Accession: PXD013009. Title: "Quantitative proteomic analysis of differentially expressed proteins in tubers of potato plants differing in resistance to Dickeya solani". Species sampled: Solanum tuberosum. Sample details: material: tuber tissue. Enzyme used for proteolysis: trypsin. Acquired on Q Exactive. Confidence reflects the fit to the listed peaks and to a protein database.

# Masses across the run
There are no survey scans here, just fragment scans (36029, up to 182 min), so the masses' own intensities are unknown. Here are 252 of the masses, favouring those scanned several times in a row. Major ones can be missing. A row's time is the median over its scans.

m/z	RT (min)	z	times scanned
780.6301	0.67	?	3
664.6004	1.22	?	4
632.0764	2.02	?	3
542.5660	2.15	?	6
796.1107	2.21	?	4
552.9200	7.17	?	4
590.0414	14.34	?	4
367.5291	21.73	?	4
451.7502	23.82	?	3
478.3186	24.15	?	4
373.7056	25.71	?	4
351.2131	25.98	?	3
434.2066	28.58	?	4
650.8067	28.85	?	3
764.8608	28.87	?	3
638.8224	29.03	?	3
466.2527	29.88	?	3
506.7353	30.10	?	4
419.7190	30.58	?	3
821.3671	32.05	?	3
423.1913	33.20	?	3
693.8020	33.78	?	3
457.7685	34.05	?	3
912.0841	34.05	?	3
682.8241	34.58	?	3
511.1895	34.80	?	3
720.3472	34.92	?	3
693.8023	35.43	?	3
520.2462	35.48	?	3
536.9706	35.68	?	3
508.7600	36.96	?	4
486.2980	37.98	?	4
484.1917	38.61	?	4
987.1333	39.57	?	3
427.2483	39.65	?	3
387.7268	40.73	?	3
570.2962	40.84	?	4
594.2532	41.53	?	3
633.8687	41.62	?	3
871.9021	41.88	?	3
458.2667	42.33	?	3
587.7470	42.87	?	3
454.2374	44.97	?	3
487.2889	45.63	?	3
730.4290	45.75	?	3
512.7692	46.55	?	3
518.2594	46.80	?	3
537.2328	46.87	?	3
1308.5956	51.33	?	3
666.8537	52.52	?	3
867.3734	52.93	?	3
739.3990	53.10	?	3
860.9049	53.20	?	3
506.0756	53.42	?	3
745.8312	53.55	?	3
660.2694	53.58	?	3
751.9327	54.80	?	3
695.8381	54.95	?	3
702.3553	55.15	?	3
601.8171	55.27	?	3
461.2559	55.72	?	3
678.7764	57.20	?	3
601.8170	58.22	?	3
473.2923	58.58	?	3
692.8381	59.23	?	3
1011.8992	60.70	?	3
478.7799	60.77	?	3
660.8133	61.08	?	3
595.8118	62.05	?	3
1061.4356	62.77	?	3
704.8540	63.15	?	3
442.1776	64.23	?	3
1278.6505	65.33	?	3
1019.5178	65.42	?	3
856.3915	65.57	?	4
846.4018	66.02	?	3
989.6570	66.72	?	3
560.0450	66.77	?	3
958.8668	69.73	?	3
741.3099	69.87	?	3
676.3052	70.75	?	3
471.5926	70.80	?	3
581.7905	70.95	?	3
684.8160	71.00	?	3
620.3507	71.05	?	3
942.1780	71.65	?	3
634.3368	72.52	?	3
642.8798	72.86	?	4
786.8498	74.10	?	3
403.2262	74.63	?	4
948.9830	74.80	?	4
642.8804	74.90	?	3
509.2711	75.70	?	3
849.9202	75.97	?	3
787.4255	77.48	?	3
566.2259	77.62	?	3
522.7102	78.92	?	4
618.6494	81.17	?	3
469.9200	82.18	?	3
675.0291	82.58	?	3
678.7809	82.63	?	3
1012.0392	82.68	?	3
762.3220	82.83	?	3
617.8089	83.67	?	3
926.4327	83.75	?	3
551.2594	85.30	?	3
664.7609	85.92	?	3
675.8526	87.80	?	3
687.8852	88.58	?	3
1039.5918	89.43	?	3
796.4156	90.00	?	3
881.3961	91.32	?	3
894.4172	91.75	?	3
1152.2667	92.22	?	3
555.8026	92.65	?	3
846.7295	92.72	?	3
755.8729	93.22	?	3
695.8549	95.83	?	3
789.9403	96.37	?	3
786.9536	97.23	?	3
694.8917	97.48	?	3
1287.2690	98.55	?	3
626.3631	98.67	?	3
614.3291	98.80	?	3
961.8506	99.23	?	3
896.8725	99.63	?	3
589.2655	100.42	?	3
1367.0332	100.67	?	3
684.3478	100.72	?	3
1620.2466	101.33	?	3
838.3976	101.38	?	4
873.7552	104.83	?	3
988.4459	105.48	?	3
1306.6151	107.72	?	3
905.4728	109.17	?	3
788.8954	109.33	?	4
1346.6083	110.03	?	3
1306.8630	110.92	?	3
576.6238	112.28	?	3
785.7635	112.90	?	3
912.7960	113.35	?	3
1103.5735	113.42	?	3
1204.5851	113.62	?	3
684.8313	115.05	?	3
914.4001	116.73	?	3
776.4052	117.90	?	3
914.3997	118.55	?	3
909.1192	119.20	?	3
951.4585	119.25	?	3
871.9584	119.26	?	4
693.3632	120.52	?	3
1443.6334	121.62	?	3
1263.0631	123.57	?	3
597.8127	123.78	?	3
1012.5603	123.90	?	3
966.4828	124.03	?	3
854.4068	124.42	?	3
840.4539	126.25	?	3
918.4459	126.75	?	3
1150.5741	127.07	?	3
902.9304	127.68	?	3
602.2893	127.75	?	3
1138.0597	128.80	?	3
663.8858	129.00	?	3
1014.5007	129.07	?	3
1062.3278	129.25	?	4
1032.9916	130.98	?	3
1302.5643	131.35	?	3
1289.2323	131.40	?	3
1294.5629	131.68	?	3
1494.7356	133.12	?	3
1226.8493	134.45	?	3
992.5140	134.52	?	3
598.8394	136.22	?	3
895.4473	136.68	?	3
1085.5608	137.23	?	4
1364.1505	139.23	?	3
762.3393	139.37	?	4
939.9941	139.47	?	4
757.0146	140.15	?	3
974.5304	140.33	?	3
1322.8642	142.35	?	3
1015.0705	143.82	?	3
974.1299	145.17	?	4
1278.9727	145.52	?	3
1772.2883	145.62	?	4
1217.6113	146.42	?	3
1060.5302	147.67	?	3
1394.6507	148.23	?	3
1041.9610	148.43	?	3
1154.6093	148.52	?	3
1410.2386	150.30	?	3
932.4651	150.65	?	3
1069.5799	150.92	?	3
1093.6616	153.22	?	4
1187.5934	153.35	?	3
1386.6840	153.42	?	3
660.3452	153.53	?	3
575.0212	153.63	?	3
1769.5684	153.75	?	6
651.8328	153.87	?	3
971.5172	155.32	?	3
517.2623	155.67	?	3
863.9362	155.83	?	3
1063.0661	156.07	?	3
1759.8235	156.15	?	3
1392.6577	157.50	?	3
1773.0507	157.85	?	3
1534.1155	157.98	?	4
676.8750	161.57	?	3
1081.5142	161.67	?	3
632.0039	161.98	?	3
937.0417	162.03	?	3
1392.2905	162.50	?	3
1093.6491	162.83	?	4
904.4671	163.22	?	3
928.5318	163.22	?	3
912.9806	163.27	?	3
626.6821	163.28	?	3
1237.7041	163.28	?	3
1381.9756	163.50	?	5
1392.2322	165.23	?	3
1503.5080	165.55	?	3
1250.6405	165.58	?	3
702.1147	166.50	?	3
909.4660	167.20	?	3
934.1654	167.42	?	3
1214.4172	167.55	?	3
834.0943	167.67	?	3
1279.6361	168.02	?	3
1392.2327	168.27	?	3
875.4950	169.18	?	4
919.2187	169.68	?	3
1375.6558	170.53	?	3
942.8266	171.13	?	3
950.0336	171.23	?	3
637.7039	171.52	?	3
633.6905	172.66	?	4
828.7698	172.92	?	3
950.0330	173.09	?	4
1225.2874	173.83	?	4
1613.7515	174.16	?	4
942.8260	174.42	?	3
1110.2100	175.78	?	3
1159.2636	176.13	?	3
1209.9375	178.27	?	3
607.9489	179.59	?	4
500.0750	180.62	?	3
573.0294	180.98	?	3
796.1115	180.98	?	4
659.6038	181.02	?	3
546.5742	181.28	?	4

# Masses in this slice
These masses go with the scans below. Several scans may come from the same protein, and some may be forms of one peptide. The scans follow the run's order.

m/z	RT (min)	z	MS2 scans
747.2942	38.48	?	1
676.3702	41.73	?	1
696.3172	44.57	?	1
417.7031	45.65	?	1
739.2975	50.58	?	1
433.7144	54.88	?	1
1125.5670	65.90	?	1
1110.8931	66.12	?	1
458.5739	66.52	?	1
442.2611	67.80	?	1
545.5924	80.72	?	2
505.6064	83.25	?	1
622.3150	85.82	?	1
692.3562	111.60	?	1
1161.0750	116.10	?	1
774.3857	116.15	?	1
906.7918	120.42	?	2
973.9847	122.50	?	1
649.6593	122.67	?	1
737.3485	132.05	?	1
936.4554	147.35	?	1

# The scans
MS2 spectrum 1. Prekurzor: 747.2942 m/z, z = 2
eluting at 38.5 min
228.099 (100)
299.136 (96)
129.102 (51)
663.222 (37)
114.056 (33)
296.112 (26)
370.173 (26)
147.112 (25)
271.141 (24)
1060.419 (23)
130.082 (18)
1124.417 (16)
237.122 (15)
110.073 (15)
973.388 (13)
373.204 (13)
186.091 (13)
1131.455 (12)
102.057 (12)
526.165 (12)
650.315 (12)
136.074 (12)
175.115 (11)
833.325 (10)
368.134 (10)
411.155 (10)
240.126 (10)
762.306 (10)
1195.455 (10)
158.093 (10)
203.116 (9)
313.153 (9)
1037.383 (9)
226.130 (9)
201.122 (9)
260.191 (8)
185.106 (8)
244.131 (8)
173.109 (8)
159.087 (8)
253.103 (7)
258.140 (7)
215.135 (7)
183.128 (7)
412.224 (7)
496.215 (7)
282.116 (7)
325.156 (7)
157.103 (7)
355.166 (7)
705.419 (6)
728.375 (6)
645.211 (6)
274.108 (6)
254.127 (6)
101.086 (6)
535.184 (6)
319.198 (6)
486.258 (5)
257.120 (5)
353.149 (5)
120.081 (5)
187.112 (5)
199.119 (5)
Annotated peaks: 147.112 y1 +K; 296.112 y2 +C(mmts); 526.165 y4 +DD; 663.222 y5 +H; 762.306 y6 +V; 833.325 y7 +A; 1037.383 y9 +GM(ox); 1124.417 y10 +S; 1195.455 y11 +A; 114.056 b1 +(ac)-A; 228.099 b2 +N; 299.136 b3 +A; 370.173 b4 +A; 129.102 y1-H2O; 645.211 y5-H2O; 973.388 y9-CH4SO; 1060.419 y10-CH4SO; 1131.455 y11-CH4SO; 353.149 b4-NH3; 496.215 b6-H2O; 271.141 a3; 110.073 H immonium
Assignment: (ac)-ANAASGM(ox)AVHDDC(mmts)K
Conf.: secure
Source protein: ADF-H domain-containing protein (KY290_027278, A0ABQ7UEH1)

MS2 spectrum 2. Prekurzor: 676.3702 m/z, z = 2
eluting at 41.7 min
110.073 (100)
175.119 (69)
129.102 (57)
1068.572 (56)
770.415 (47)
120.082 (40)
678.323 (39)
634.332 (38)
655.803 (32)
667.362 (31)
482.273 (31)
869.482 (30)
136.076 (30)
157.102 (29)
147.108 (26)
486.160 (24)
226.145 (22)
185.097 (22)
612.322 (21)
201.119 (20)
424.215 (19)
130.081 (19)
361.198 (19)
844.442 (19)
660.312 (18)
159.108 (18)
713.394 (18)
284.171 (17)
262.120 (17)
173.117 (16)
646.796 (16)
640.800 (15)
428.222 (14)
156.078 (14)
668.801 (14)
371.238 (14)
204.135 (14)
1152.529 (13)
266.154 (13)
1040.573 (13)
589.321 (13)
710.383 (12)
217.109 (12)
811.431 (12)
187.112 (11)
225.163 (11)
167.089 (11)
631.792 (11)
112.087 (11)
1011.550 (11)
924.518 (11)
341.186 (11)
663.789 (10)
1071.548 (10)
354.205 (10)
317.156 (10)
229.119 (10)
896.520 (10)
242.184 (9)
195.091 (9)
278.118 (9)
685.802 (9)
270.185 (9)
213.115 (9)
Annotated peaks: 284.171 y2 +HK; 428.222 y4 +SG; 482.273 b4; 710.383 b6 +VE; 811.431 b7 +T; 924.518 b8 +I; 1011.550 b9 +S; 1068.572 b10 +G; 129.102 y1-H2O; 589.321 y11-H2O++; 896.520 a8; 1040.573 a10; 667.362 p-H2O++; 110.073 H immonium; 112.087 R-NH3 immonium
Assignment: RIPDVETISGHK
Conf.: secure
Source protein: Uncharacterized protein (KY290_035356, A0ABQ7U739)
Probably co-isolated: YNSDVGPSGTPVR, charge 2, m/z 674.83; its peaks: 175.119 y1; 371.238 y3; 713.394 y7; 770.415 y8; 869.482 y9; 1071.548 y11

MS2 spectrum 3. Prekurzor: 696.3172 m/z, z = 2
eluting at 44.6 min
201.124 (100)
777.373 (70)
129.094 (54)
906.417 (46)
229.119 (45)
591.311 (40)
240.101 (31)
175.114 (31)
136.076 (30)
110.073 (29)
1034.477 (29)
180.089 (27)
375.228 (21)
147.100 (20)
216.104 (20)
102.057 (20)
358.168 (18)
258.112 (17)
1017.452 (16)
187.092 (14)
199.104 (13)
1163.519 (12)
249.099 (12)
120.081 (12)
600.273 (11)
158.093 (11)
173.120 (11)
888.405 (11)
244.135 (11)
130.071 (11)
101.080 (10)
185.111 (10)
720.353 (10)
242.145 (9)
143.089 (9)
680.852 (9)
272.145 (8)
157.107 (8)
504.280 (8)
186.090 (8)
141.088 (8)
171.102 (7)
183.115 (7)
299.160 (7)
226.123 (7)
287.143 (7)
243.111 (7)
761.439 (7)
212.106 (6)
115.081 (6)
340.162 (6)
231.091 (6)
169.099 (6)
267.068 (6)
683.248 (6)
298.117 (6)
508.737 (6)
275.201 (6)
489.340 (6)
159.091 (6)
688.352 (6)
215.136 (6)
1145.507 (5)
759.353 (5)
Annotated peaks: 504.280 y4; 591.311 y5 +S; 720.353 y6 +E; 777.373 y7 +G; 906.417 y8 +E; 1034.477 y9 +Q; 1163.519 y10 +E; 229.119 b2 +DL; 157.107 y1-H2O; 158.093 y1-NH3; 888.405 y8-H2O; 1017.452 y9-NH3; 508.737 y9-H2O++; 1145.507 y10-H2O; 201.124 a2; 102.057 E immonium
Assignment: DLEQEGESESLR
Conf.: secure
Source protein: Uncharacterized protein (KY290_035356, A0ABQ7U739)

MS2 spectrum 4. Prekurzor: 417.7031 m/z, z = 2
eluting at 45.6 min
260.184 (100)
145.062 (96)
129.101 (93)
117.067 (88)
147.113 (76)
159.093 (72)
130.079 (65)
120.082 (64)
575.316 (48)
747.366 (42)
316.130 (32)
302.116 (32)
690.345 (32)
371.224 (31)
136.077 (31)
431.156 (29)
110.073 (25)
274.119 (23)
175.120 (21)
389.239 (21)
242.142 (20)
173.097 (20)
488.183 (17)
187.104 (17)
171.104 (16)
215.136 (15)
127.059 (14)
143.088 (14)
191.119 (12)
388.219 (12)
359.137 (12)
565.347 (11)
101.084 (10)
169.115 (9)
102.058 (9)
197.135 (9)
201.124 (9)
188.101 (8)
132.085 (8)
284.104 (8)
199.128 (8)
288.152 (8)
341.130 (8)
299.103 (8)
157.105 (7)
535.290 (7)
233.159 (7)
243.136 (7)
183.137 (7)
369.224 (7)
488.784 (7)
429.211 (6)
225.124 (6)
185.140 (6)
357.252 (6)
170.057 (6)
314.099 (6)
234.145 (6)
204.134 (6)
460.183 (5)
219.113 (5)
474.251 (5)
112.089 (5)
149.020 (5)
Annotated peaks: 147.113 y1 +K; 389.239 y3 +EL; 575.316 y4 +W; 690.345 y5 +D; 747.366 y6 +G; 145.062 b2 +SG; 129.101 y1-H2O; 371.224 y3-H2O; 117.067 a2; 359.137 int(GDW); 429.211 int(WEL); 431.156 int(DWE); 159.093 W immonium
Assignment: SGDWELK
Conf.: favoured
Source protein: Uncharacterized protein (KY290_035356, A0ABQ7U739), if the peptide is right

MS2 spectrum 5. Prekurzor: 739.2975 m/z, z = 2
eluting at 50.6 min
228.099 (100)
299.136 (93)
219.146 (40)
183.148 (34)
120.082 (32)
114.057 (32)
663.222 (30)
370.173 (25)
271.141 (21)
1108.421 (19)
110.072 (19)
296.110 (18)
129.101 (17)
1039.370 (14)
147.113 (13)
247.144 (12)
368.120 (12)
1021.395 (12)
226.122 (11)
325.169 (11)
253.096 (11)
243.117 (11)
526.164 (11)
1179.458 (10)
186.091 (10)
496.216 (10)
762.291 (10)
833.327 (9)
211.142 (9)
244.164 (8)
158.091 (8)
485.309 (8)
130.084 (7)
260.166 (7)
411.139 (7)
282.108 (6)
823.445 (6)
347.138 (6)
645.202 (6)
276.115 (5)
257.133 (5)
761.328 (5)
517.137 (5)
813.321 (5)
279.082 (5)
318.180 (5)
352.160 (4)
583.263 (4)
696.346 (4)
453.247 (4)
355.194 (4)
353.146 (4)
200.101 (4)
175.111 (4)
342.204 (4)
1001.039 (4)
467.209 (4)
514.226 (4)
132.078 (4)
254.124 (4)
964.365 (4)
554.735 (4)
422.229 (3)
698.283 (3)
Against scan 1, this peptide measures about 15.99 Da lighter. Shared peaks include scan 1's b3, b4, y1, y2, y4, y5, y6 and y7. Shifted by that mass: scan 1's y9 to 1021.395, y10 to 1108.421, y11 to 1179.458.
Annotated peaks: 147.113 y1 +K; 296.110 y2 +C(mmts); 411.139 y3 +D; 526.164 y4 +D; 663.222 y5 +H; 762.291 y6 +V; 833.327 y7 +A; 964.365 y8 +M; 1021.395 y9 +G; 1108.421 y10 +S; 1179.458 y11 +A; 114.057 b1 +(ac)-A; 228.099 b2 +N; 299.136 b3 +A; 370.173 b4 +A; 514.226 b6 +SG; 129.101 y1-H2O; 130.084 y1-NH3; 279.082 y2-NH3; 282.108 b3-NH3; 352.160 b4-H2O; 353.146 b4-NH3; 496.216 b6-H2O; 200.101 a2; 271.141 a3; 347.138 int(ASGM); 368.120 int(HDD); 110.072 H immonium
Assignment: (ac)-ANAASGMAVHDDC(mmts)K
Conf.: secure
Source protein: ADF-H domain-containing protein (KY290_027278, A0ABQ7UEH1)

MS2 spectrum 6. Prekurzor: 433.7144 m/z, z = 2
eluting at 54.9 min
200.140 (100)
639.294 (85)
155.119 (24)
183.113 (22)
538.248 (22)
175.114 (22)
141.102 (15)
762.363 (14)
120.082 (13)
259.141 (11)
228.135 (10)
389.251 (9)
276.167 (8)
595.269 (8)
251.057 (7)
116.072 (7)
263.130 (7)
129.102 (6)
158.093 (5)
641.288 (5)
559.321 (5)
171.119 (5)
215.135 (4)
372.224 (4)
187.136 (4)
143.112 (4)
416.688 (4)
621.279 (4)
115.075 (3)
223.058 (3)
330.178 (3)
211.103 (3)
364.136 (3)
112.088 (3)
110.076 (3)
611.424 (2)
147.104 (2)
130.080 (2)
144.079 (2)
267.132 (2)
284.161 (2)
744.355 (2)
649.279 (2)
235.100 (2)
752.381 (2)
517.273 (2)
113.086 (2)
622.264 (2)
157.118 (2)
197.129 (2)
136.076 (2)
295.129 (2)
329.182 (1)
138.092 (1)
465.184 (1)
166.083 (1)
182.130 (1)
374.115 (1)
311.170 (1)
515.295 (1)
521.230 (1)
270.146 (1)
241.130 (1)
Annotated peaks: 276.167 y2 +TR; 389.251 y3 +L; 538.248 y4 +C(mmts); 639.294 y5 +T; 752.381 y6 +I; 228.135 b2 +NI; 329.182 b3 +T; 158.093 y1-NH3; 259.141 y2-NH3; 372.224 y3-NH3; 622.264 y5-NH3; 311.170 b3-H2O; 200.140 a2; 364.136 int(ITC(mmts)); 465.184 int(TC(mmts)LT); 112.088 R-NH3 immonium
Assignment: NITC(mmts)LTR
Conf.: secure
Source protein: Malate dehydrogenase (M1BFT7)

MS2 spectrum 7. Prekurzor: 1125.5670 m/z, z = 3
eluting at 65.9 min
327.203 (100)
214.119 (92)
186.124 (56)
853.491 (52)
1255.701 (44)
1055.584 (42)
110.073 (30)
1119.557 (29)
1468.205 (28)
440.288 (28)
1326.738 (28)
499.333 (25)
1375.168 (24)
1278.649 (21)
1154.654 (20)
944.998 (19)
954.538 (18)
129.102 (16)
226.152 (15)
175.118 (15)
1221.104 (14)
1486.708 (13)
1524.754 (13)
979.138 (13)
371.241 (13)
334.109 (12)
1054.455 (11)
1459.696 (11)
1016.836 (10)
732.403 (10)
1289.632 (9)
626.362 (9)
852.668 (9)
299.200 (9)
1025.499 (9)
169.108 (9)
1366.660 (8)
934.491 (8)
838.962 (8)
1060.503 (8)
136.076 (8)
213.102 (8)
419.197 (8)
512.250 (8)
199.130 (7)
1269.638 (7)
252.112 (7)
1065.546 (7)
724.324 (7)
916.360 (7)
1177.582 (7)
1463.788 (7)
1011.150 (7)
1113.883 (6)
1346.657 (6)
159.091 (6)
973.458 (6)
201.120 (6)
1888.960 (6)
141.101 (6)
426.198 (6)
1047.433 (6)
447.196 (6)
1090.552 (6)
Annotated peaks: 175.118 y1 +R; 371.241 y3 +PV; 186.124 y3++; 499.333 y4 +K; 853.491 y8; 954.538 y9 +T; 1055.584 y10 +T; 1154.654 y11 +V; 1255.701 y12 +T; 1326.738 y13 +A; 1463.788 y14 +H; 732.403 y14++; 838.962 y16++ +VN; 944.998 y18++ +PD; 1090.552 y20++ +QY; 1177.582 y22++ +SS; 1221.104 y23++ +S; 1289.632 y24++ +H; 1346.657 y25++ +N; 1375.168 y26++ +G; 1468.205 y27++ +W; 1524.754 y28++ +I; 1016.836 y28+++; 214.119 b2 +NV; 327.203 b3 +I; 440.288 b4 +I; 626.362 b5 +W; 934.491 b8 +GNH; 1486.708 b13; 1060.503 b19++; 1366.660 y26-NH3++; 1459.696 y27-NH3++; 1119.557 p-H2O+++; 252.112 int(NH); 426.198 int(PDVN); 110.073 H immonium; 136.076 Y immonium; 159.091 W immonium
Assignment: NVIIWGNHSSSQYPDVNHATVTTPAGEKPVR
Conf.: secure
Source protein: a variant or close relative of Malate dehydrogenase (M1BFT7)

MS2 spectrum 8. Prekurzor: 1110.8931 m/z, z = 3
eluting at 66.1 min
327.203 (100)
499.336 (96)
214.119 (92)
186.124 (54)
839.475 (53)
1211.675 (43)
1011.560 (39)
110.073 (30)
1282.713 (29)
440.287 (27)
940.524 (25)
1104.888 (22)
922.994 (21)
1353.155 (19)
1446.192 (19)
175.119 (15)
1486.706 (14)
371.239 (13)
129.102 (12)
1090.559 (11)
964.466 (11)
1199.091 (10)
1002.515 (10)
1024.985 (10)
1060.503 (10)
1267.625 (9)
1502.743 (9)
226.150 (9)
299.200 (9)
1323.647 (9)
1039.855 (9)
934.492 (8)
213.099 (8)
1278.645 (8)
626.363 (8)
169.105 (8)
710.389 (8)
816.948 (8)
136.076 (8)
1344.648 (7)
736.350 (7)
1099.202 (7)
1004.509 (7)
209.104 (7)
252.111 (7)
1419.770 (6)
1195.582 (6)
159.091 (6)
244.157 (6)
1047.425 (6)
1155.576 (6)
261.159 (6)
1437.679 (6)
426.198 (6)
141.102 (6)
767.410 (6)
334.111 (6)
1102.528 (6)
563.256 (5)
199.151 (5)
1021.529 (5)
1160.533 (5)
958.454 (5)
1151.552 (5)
Annotated peaks: 175.119 y1 +R; 371.239 y3 +PV; 186.124 y3++; 499.336 y4 +K; 839.475 y8; 940.524 y9 +T; 1011.560 y10 +A; 1211.675 y12 +TV; 1282.713 y13 +A; 1419.770 y14 +H; 710.389 y14++; 767.410 y15++ +N; 816.948 y16++ +V; 922.994 y18++ +PD; 1004.509 y19++ +Y; 1155.576 y22++ +SSQ; 1199.091 y23++ +S; 1267.625 y24++ +H; 1353.155 y26++ +GN; 1446.192 y27++ +W; 1502.743 y28++ +I; 1039.855 y29+++ +I; 214.119 b2 +NV; 327.203 b3 +I; 440.287 b4 +I; 626.363 b5 +W; 934.492 b8 +GNH; 1021.529 b9 +S; 1195.582 b11 +SS; 1323.647 b12 +Q; 1486.706 b13 +Y; 1024.985 b18++; 1060.503 b19++ +A; 1344.648 y26-NH3++; 1437.679 y27-NH3++; 1151.552 b21-H2O++; 1104.888 p-H2O+++; 209.104 int(HA); 252.111 int(NH); 426.198 int(PDVN); 563.256 int(PDVNH); 110.073 H immonium; 136.076 Y immonium; 159.091 W immonium
Assignment: NVIIWGNHSSSQYPDVNHATVATPAGDKPVR
Conf.: secure
Source protein: Malate dehydrogenase (M1BFT7)

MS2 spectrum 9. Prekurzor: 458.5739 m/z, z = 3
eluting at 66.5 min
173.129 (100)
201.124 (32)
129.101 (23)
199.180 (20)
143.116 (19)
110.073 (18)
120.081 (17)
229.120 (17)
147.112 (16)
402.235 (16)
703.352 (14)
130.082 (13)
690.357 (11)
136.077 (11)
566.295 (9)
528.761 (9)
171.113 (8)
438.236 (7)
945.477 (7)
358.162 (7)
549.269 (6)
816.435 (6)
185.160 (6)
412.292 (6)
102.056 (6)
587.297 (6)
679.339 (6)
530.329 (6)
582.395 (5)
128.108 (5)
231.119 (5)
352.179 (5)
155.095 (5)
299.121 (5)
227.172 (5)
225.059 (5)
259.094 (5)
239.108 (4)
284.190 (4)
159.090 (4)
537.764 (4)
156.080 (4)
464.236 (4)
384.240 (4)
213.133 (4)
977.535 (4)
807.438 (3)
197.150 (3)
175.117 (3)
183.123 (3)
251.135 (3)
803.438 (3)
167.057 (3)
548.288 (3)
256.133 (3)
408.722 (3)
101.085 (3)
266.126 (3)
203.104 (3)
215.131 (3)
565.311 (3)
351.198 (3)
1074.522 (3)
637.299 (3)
Annotated peaks: 147.112 y1 +K; 351.198 y3 +GF; 438.236 y4 +S; 566.295 y5 +Q; 703.352 y6 +H; 352.179 y6++; 816.435 y7 +L; 408.722 y7++; 945.477 y8 +E; 1074.522 y9 +E; 537.764 y9++; 587.297 y10++ +V; 201.124 b2 +SL; 129.101 y1-H2O; 548.288 y5-H2O; 549.269 y5-NH3; 464.236 y8-H2O++; 528.761 y9-H2O++; 173.129 a2; 229.120 int(VE); 259.094 int(EE); 266.126 int(HQ); 358.162 int(VEE); 102.056 E immonium; 110.073 H immonium; 120.081 F immonium
Assignment: SLVEELHQSGFK
Conf.: secure
Source protein: Uncharacterized protein (KY290_035356, A0ABQ7U739)

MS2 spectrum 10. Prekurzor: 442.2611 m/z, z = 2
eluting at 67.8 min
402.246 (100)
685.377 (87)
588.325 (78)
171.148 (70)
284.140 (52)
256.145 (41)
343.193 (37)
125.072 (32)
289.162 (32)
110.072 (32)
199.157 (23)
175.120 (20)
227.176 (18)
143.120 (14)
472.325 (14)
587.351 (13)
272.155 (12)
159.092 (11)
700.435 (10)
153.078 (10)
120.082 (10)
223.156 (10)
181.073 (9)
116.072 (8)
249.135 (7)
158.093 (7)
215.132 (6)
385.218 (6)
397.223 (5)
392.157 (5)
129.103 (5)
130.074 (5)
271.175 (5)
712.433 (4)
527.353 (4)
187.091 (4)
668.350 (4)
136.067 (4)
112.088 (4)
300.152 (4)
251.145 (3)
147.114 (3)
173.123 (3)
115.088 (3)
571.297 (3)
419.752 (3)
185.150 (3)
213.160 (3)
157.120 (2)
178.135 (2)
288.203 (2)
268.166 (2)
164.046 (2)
Annotated peaks: 175.120 y1 +R; 289.162 y3 +GG; 402.246 y4 +I; 588.325 y5 +W; 685.377 y6 +P; 343.193 y6++; 158.093 y1-NH3; 385.218 y4-NH3; 571.297 y5-NH3; 668.350 y6-NH3; 171.148 a2; 256.145 int(PW-CO); 284.140 int(PW); 397.223 int(PWI); 112.088 R-NH3 immonium; 159.092 W immonium
Assignment: VVPWIGGR
Conf.: secure
Source protein: Uncharacterized protein (KY290_035356, A0ABQ7U739)

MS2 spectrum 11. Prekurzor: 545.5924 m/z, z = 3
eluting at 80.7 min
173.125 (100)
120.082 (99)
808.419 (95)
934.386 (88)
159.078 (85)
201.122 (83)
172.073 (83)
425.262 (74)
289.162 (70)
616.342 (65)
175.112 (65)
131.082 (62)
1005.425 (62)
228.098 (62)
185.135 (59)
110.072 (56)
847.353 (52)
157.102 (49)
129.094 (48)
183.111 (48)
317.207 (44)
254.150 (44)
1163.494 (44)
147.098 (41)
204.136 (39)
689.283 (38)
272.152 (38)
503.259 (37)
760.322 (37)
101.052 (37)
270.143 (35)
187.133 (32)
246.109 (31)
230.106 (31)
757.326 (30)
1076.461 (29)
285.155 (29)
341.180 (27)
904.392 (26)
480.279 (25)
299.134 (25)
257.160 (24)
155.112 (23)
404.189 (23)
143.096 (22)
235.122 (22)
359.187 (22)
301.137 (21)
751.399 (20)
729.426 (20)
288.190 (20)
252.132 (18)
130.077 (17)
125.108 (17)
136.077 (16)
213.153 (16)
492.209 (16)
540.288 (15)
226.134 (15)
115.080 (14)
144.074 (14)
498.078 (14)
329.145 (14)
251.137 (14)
Annotated peaks: 425.262 y3 +HIR; 540.288 y4 +D; 689.283 y5 +C(mmts); 760.322 y6 +A; 847.353 y7 +S; 934.386 y8 +S; 1005.425 y9 +A; 1076.461 y10 +A; 1163.494 y11 +S; 201.122 b2 +LS; 359.187 b4 +SA; 183.111 b2-H2O; 270.143 b3-H2O; 341.180 b4-H2O; 173.125 a2; 228.098 int(SSA-H2O); 246.109 int(SSA); 110.072 H immonium
Assignment: LSSALSAASSAC(mmts)DHIR
Conf.: secure
Source protein: Malate dehydrogenase (M1BFT7)

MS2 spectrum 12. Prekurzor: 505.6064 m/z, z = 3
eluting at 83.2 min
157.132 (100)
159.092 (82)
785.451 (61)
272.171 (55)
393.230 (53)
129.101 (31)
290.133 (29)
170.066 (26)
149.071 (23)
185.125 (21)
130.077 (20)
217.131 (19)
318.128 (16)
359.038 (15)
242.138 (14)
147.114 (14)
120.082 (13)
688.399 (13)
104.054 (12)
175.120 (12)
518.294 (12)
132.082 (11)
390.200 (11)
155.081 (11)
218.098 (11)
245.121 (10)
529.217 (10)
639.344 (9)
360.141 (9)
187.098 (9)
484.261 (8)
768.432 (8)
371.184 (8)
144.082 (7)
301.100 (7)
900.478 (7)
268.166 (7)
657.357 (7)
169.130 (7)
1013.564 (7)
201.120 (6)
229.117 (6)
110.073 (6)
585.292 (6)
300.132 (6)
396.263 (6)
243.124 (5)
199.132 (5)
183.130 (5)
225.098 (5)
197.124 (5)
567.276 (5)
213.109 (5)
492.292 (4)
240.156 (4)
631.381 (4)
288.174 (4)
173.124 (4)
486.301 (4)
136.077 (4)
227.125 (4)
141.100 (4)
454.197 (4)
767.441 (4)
Annotated peaks: 147.114 y1 +K; 390.200 y3 +NE; 518.294 y4 +K; 631.381 y5 +I; 688.399 y6 +G; 785.451 y7 +P; 393.230 y7++; 900.478 y8 +D; 1013.564 y9 +L; 129.101 y1-H2O; 767.441 y7-H2O; 768.432 y7-NH3; 157.132 a2; 155.081 int(PG); 229.117 int(LD); 268.166 int(PGI); 290.133 int(WM-CO); 318.128 int(WM); 396.263 int(PGIK); 639.344 int(PGIKNE); 104.054 M immonium; 159.092 W immonium
Assignment: AIWMLDPGIKNEK
Conf.: secure
Source protein: Uncharacterized protein (KY290_035356, A0ABQ7U739)

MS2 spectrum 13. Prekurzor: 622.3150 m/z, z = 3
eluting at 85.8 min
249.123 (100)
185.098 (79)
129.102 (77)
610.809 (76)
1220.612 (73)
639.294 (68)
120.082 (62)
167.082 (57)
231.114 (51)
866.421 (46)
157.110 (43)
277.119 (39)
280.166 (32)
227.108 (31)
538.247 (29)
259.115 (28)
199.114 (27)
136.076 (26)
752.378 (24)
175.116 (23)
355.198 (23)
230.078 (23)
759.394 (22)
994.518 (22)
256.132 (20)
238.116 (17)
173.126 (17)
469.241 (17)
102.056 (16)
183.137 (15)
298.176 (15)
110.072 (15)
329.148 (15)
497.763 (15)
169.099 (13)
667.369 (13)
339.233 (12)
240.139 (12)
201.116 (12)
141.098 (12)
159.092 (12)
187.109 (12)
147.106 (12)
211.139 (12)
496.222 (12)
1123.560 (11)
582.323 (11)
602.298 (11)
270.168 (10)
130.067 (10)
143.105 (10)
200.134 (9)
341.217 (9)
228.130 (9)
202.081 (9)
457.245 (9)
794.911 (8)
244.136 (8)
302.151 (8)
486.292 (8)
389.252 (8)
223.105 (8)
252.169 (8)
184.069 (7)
Compared with scan 6, this peptide measures about 998.51 Da heavier. The peaks in common include that scan's y3, y4, y5 and y6.
Annotated peaks: 389.252 y3 +LTR; 538.247 y4 +C(mmts); 639.294 y5 +T; 752.378 y6 +I; 866.421 y7 +N; 994.518 y8 +K; 497.763 y8++; 1123.560 y9 +E; 1220.612 y10 +P; 610.809 y10++; 759.394 y13++ +PSI; 794.911 y14++ +A; 277.119 b2 +EF; 157.110 y1-H2O; 602.298 y10-NH3++; 102.056 a1; 249.123 a2; 280.166 int(PSI-H2O); 298.176 int(PSI); 355.198 int(PEK); 469.241 int(PEKN); 582.323 int(PEKNI); 120.082 F immonium
Assignment: EFAPSIPEKNITC(mmts)LTR
Conf.: secure
Source protein: Malate dehydrogenase (M1BFT7)

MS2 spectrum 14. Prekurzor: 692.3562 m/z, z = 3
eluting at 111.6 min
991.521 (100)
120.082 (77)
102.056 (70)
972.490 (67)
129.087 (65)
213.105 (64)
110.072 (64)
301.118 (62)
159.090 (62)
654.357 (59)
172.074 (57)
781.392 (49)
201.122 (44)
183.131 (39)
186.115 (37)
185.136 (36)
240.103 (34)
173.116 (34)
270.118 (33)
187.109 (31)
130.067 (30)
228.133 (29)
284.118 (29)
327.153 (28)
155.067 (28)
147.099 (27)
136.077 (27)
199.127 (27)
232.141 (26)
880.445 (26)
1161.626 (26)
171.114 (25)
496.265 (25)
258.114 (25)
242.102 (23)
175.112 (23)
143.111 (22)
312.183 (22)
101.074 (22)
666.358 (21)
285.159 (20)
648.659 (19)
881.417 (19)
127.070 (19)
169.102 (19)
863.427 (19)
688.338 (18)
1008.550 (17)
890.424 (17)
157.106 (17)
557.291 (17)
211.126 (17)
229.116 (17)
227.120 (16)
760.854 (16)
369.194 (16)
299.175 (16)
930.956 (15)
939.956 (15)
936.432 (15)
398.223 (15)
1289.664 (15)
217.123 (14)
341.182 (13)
Annotated peaks: 666.358 y5; 781.392 y6 +D; 991.521 y8 +PI; 496.265 y8++; 1161.626 y10 +GL; 1289.664 y11 +Q; 172.074 b2 +NG; 301.118 b3 +E; 972.490 y17-NH3++; 102.056 E immonium; 120.082 F immonium; 159.090 W immonium
Assignment: NGEWSIVQGLPIDEFSRK
Conf.: probable
Source protein: Malate dehydrogenase (M1BFT7)

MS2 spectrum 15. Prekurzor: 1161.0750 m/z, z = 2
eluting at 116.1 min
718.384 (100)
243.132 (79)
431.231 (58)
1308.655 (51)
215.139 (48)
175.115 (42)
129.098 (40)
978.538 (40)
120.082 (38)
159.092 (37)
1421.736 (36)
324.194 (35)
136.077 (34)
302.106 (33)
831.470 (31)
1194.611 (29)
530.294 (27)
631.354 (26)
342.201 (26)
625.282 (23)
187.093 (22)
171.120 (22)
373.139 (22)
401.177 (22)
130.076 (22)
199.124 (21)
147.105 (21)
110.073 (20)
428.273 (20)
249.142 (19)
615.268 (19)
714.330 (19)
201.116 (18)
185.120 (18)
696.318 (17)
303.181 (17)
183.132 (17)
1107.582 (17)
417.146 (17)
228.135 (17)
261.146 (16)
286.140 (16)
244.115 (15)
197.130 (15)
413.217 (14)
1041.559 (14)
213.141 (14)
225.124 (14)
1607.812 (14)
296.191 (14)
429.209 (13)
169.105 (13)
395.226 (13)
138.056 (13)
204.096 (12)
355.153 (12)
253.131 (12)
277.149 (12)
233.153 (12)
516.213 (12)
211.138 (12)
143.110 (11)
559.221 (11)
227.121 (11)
Annotated peaks: 303.181 y2 +QR; 431.231 y3 +Q; 631.354 y5 +TV; 718.384 y6 +S; 831.470 y7 +I; 978.538 y8 +F; 1107.582 y9 +E; 1194.611 y10 +S; 1308.655 y11 +N; 1421.736 y12 +L; 1607.812 y13 +W; 243.132 b2 +EL; 342.201 b3 +V; 714.330 b7; 225.124 b2-H2O; 324.194 b3-H2O; 395.226 b4-H2O; 625.282 b6-H2O; 696.318 b7-H2O; 215.139 a2; 228.135 int(LN); 286.140 int(VAD); 120.082 F immonium; 159.092 W immonium
Assignment: ELVADDAWLNSEFISTVQQR
Conf.: secure
Source protein: Malate dehydrogenase (M1BFT7)

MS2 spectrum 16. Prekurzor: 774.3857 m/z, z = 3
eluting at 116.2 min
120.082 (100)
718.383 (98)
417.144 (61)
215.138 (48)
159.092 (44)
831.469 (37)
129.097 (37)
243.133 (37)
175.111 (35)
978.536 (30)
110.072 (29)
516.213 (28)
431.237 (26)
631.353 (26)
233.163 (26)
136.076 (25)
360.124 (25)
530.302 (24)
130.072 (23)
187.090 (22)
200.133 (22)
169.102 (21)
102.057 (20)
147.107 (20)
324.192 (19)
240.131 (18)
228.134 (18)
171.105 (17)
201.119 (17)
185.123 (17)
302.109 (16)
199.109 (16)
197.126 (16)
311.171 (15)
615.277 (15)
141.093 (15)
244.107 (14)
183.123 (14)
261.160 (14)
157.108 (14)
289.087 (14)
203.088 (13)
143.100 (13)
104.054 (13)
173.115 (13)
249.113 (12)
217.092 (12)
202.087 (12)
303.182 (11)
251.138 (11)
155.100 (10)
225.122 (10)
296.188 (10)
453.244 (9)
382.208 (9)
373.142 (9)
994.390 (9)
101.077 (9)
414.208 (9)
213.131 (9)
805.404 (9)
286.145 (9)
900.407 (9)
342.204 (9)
The same neutral mass as scan 15, in a different charge state and at about the same time. Recurring here: that scan's b2, b3, y2, y3, y5, y6, y7 and y8.
Annotated peaks: 303.182 y2 +QR; 431.237 y3 +Q; 530.302 y4 +V; 631.353 y5 +T; 718.383 y6 +S; 831.469 y7 +I; 978.536 y8 +F; 243.133 b2 +EL; 342.204 b3 +V; 900.407 b8; 157.108 y1-H2O; 414.208 y3-NH3; 225.122 b2-H2O; 324.192 b3-H2O; 102.057 a1; 215.138 a2; 228.134 int(LN); 233.163 int(FI-CO); 261.160 int(FI); 120.082 F immonium; 159.092 W immonium
Assignment: ELVADDAWLNSEFISTVQQR
Conf.: favoured
Competing matches: ELVADDTWLNGEFISTVQQR - outside chance
Source protein: Malate dehydrogenase (M1BFT7), if the peptide is right

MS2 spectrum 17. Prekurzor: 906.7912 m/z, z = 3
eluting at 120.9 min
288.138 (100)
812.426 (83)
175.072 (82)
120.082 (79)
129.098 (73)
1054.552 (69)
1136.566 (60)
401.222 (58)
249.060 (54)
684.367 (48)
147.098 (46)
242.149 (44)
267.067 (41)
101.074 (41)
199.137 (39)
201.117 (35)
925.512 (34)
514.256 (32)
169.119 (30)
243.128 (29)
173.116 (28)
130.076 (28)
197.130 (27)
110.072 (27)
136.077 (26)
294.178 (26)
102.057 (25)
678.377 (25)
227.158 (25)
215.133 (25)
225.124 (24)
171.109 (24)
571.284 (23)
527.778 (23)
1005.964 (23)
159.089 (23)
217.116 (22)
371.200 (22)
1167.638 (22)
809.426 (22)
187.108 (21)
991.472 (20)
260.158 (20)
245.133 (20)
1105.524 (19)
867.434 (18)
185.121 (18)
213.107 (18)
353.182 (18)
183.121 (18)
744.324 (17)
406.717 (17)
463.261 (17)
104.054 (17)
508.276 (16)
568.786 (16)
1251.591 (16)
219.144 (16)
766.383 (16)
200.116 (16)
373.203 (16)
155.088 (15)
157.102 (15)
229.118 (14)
Annotated peaks: 294.178 y2 +FK; 197.130 y3++ +V; 508.276 y4 +D; 678.377 y6 +GL; 809.426 y7 +M; 1136.566 y10 +PTE; 568.786 y10++; 1251.591 y11 +D; 571.284 b5; 684.367 b6 +I; 812.426 b7 +Q; 406.717 b7++; 925.512 b8 +I; 463.261 b8++; 1054.552 b9 +E; 527.778 b9++; 1167.638 b10 +L; 104.054 M immonium; 120.082 F immonium
Assignment: RELDGIQIELQATDPTEMGLDVFK
Conf.: secure
Source protein: ADF-H domain-containing protein (KY290_027278, A0ABQ7UEH1)

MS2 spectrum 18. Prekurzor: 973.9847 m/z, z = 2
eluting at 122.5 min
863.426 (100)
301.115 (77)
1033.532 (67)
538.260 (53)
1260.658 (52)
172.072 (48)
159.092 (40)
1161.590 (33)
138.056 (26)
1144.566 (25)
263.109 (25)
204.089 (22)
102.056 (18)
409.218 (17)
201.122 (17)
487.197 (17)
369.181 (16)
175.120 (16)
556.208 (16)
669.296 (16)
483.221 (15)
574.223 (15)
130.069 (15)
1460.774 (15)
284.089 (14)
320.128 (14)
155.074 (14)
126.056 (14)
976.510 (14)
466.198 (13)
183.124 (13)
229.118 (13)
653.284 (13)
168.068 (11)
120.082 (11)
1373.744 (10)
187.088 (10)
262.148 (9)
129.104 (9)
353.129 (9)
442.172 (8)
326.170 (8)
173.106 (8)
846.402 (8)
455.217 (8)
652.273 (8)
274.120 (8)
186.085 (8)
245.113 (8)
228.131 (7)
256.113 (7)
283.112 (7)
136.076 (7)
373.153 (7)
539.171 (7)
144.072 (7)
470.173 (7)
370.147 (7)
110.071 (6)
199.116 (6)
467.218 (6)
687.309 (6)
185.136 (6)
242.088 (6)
Against scan 14, the neutral mass is about 128.09 Da lighter. The peaks in common include that scan's b2 and b3. Moved by the same mass: that scan's y5 to 538.260 (y4 here), y6 to 653.284 (y5 here), y8 to 863.426 (y7 here), y10 to 1033.532 (y9 here), y11 to 1161.590 (y10 here).
Annotated peaks: 175.120 y1 +R; 262.148 y2 +S; 409.218 y3 +F; 538.260 y4 +E; 653.284 y5 +D; 863.426 y7 +PI; 976.510 y8 +L; 1033.532 y9 +G; 1161.590 y10 +Q; 1260.658 y11 +V; 1373.744 y12 +I; 1460.774 y13 +S; 172.072 b2 +NG; 301.115 b3 +E; 487.197 b4 +W; 574.223 b5 +S; 687.309 b6 +I; 846.402 y7-NH3; 1144.566 y10-NH3; 284.089 b3-NH3; 470.173 b4-NH3; 556.208 b5-H2O; 669.296 b6-H2O; 201.122 int(SI); 229.118 int(ID); 274.120 int(WS); 326.170 int(PID); 373.153 int(GEW); 455.217 int(PIDE); 102.056 E immonium; 120.082 F immonium; 159.092 W immonium
Assignment: NGEWSIVQGLPIDEFSR
Conf.: secure
Source protein: Malate dehydrogenase (M1BFT7)

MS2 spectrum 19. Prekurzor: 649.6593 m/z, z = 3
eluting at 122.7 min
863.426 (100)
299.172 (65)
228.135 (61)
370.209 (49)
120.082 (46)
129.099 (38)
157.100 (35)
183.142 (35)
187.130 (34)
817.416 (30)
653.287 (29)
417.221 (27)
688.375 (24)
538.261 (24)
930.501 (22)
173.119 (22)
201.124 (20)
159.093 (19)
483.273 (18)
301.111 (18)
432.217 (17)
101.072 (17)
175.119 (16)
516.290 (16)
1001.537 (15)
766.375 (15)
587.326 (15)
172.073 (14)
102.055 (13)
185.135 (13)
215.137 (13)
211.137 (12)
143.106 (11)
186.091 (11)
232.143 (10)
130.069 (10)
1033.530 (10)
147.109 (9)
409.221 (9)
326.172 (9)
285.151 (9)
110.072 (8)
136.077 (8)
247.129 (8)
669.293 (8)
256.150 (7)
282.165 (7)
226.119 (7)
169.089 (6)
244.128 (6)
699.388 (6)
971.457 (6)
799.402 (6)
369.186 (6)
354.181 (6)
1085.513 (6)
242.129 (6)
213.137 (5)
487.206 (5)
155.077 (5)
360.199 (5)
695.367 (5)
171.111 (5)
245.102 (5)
Same neutral mass as scan 18, in a different charge state and at about the same time. Recurring here: scan 18's b2, b3, y1, y3, y4, y5, y7 and y9.
Annotated peaks: 175.119 y1 +R; 409.221 y3 +FS; 538.261 y4 +E; 653.287 y5 +D; 766.375 y6 +I; 863.426 y7 +P; 432.217 y7++; 1033.530 y9 +GL; 172.073 b2 +NG; 301.111 b3 +E; 971.457 b9; 669.293 b6-H2O; 299.172 int(QGL); 326.172 int(PID); 101.072 Q immonium; 102.055 E immonium; 120.082 F immonium; 159.093 W immonium
Assignment: NGEWSIVQGLPIDEFSR
Conf.: secure
Source protein: Malate dehydrogenase (M1BFT7)

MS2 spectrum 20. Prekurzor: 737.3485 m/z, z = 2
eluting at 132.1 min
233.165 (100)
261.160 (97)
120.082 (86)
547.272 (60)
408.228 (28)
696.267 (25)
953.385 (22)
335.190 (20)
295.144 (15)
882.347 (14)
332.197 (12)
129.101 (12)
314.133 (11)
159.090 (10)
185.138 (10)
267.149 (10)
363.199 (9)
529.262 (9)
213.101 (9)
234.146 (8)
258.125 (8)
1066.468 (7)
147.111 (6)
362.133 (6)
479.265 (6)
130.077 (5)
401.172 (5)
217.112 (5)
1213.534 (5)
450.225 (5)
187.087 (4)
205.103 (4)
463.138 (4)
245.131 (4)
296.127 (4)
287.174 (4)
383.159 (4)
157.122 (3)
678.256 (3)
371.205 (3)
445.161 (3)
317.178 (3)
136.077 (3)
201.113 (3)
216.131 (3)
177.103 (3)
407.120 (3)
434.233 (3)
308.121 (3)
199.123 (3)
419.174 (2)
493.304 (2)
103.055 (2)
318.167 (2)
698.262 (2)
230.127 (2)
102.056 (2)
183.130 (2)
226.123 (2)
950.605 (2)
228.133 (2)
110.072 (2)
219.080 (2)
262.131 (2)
Annotated peaks: 147.111 y1 +K; 234.146 y2 +S; 335.190 y3 +T; 547.272 y5 +PD; 696.267 y6 +C(mmts); 882.347 y7 +W; 953.385 y8 +A; 1066.468 y9 +I; 1213.534 y10 +F; 261.160 b2 +IF; 408.228 b3 +F; 129.101 y1-H2O; 216.131 y2-H2O; 317.178 y3-H2O; 318.167 y3-NH3; 529.262 y5-H2O; 678.256 y6-H2O; 233.165 a2; 230.127 int(AW-CO); 258.125 int(AW); 267.149 int(FF-CO); 295.144 int(FF); 314.133 int(PDT); 332.197 int(FIA); 371.205 int(IAW); 407.120 int(AWC(mmts)); 479.265 int(FFIA); 120.082 F immonium; 159.090 W immonium
Assignment: IFFIAWC(mmts)PDTSK
Conf.: secure
Source protein: ADF-H domain-containing protein (KY290_027278, A0ABQ7UEH1)

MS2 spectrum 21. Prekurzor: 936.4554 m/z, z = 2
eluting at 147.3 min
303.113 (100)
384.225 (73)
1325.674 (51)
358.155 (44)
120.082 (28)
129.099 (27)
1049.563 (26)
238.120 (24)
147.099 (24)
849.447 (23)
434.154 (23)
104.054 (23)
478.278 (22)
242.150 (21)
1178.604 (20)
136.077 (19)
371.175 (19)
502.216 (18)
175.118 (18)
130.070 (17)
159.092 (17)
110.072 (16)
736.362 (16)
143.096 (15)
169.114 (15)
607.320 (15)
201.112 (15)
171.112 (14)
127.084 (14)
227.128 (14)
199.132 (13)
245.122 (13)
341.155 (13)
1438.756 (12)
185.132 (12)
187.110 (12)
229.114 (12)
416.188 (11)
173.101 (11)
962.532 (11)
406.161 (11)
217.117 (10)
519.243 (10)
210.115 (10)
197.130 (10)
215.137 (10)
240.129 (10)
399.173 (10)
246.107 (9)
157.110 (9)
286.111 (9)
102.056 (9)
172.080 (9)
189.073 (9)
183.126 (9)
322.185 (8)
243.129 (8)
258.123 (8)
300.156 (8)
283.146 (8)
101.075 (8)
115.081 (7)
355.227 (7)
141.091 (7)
Annotated peaks: 175.118 y1 +R; 322.185 y2 +F; 478.278 y4 +GV; 607.320 y5 +E; 736.362 y6 +E; 849.447 y7 +L; 962.532 y8 +I; 1049.563 y9 +S; 1178.604 y10 +E; 1325.674 y11 +F; 1438.756 y12 +I; 303.113 b3 +MGN; 434.154 b4 +M; 157.110 y1-H2O; 406.161 a4; 102.056 E immonium; 104.054 M immonium; 120.082 F immonium
Assignment: MGNMIFESILEEGVFR
Conf.: secure
Source protein: Uncharacterized protein (KY290_035356, A0ABQ7U739)

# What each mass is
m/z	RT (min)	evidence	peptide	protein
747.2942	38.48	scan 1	(ac)-ANAASGM(ox)AVHDDC(mmts)K	ADF-H domain-containing protein (A0ABQ7UEH1)
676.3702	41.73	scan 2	RIPDVETISGHK	Uncharacterized protein (A0ABQ7U739)
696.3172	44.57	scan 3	DLEQEGESESLR	Uncharacterized protein (A0ABQ7U739)
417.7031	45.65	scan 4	SGDWELK (uncertain)	Uncharacterized protein (A0ABQ7U739), if the peptide is right
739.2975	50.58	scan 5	(ac)-ANAASGMAVHDDC(mmts)K	ADF-H domain-containing protein (A0ABQ7UEH1)
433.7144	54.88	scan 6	NITC(mmts)LTR	Malate dehydrogenase (M1BFT7)
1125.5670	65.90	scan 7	NVIIWGNHSSSQYPDVNHATVTTPAGEKPVR	a variant or close relative of Malate dehydrogenase (M1BFT7)
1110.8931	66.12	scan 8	NVIIWGNHSSSQYPDVNHATVATPAGDKPVR	Malate dehydrogenase (M1BFT7)
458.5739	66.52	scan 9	SLVEELHQSGFK	Uncharacterized protein (A0ABQ7U739)
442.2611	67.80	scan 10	VVPWIGGR	Uncharacterized protein (A0ABQ7U739)
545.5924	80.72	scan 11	LSSALSAASSAC(mmts)DHIR	Malate dehydrogenase (M1BFT7)
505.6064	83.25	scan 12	AIWMLDPGIKNEK	Uncharacterized protein (A0ABQ7U739)
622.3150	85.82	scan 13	EFAPSIPEKNITC(mmts)LTR	Malate dehydrogenase (M1BFT7)
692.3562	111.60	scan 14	NGEWSIVQGLPIDEFSRK	Malate dehydrogenase (M1BFT7)
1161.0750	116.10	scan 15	ELVADDAWLNSEFISTVQQR	Malate dehydrogenase (M1BFT7)
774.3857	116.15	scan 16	ELVADDAWLNSEFISTVQQR (uncertain)	Malate dehydrogenase (M1BFT7), if the peptide is right
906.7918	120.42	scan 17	RELDGIQIELQATDPTEMGLDVFK	ADF-H domain-containing protein (A0ABQ7UEH1)
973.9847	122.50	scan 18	NGEWSIVQGLPIDEFSR	Malate dehydrogenase (M1BFT7)
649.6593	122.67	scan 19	NGEWSIVQGLPIDEFSR	Malate dehydrogenase (M1BFT7)
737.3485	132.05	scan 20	IFFIAWC(mmts)PDTSK	ADF-H domain-containing protein (A0ABQ7UEH1)
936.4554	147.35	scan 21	MGNMIFESILEEGVFR	Uncharacterized protein (A0ABQ7U739)

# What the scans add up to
- Scans 1, 5, 17 and 20: 3 peptides of ADF-H domain-containing protein (KY290_027278, A0ABQ7UEH1). These scans cover residues 11-24, 92-103 and 119-142 of its 146 residues.
- Scans 2, 3, 9, 10, 12 and 21: 6 peptides of Uncharacterized protein (KY290_035356, A0ABQ7U739). These scans cover residues 15-30, 258-282, 740-751, 771-778 and 824-835 of its 992 residues. Scan 4 may belong here too.
- Scans 6, 7, 8, 11, 13, 14, 15, 18 and 19: 8 peptides of Malate dehydrogenase (M1BFT7) or of its close relatives. Scan 16 may belong here too.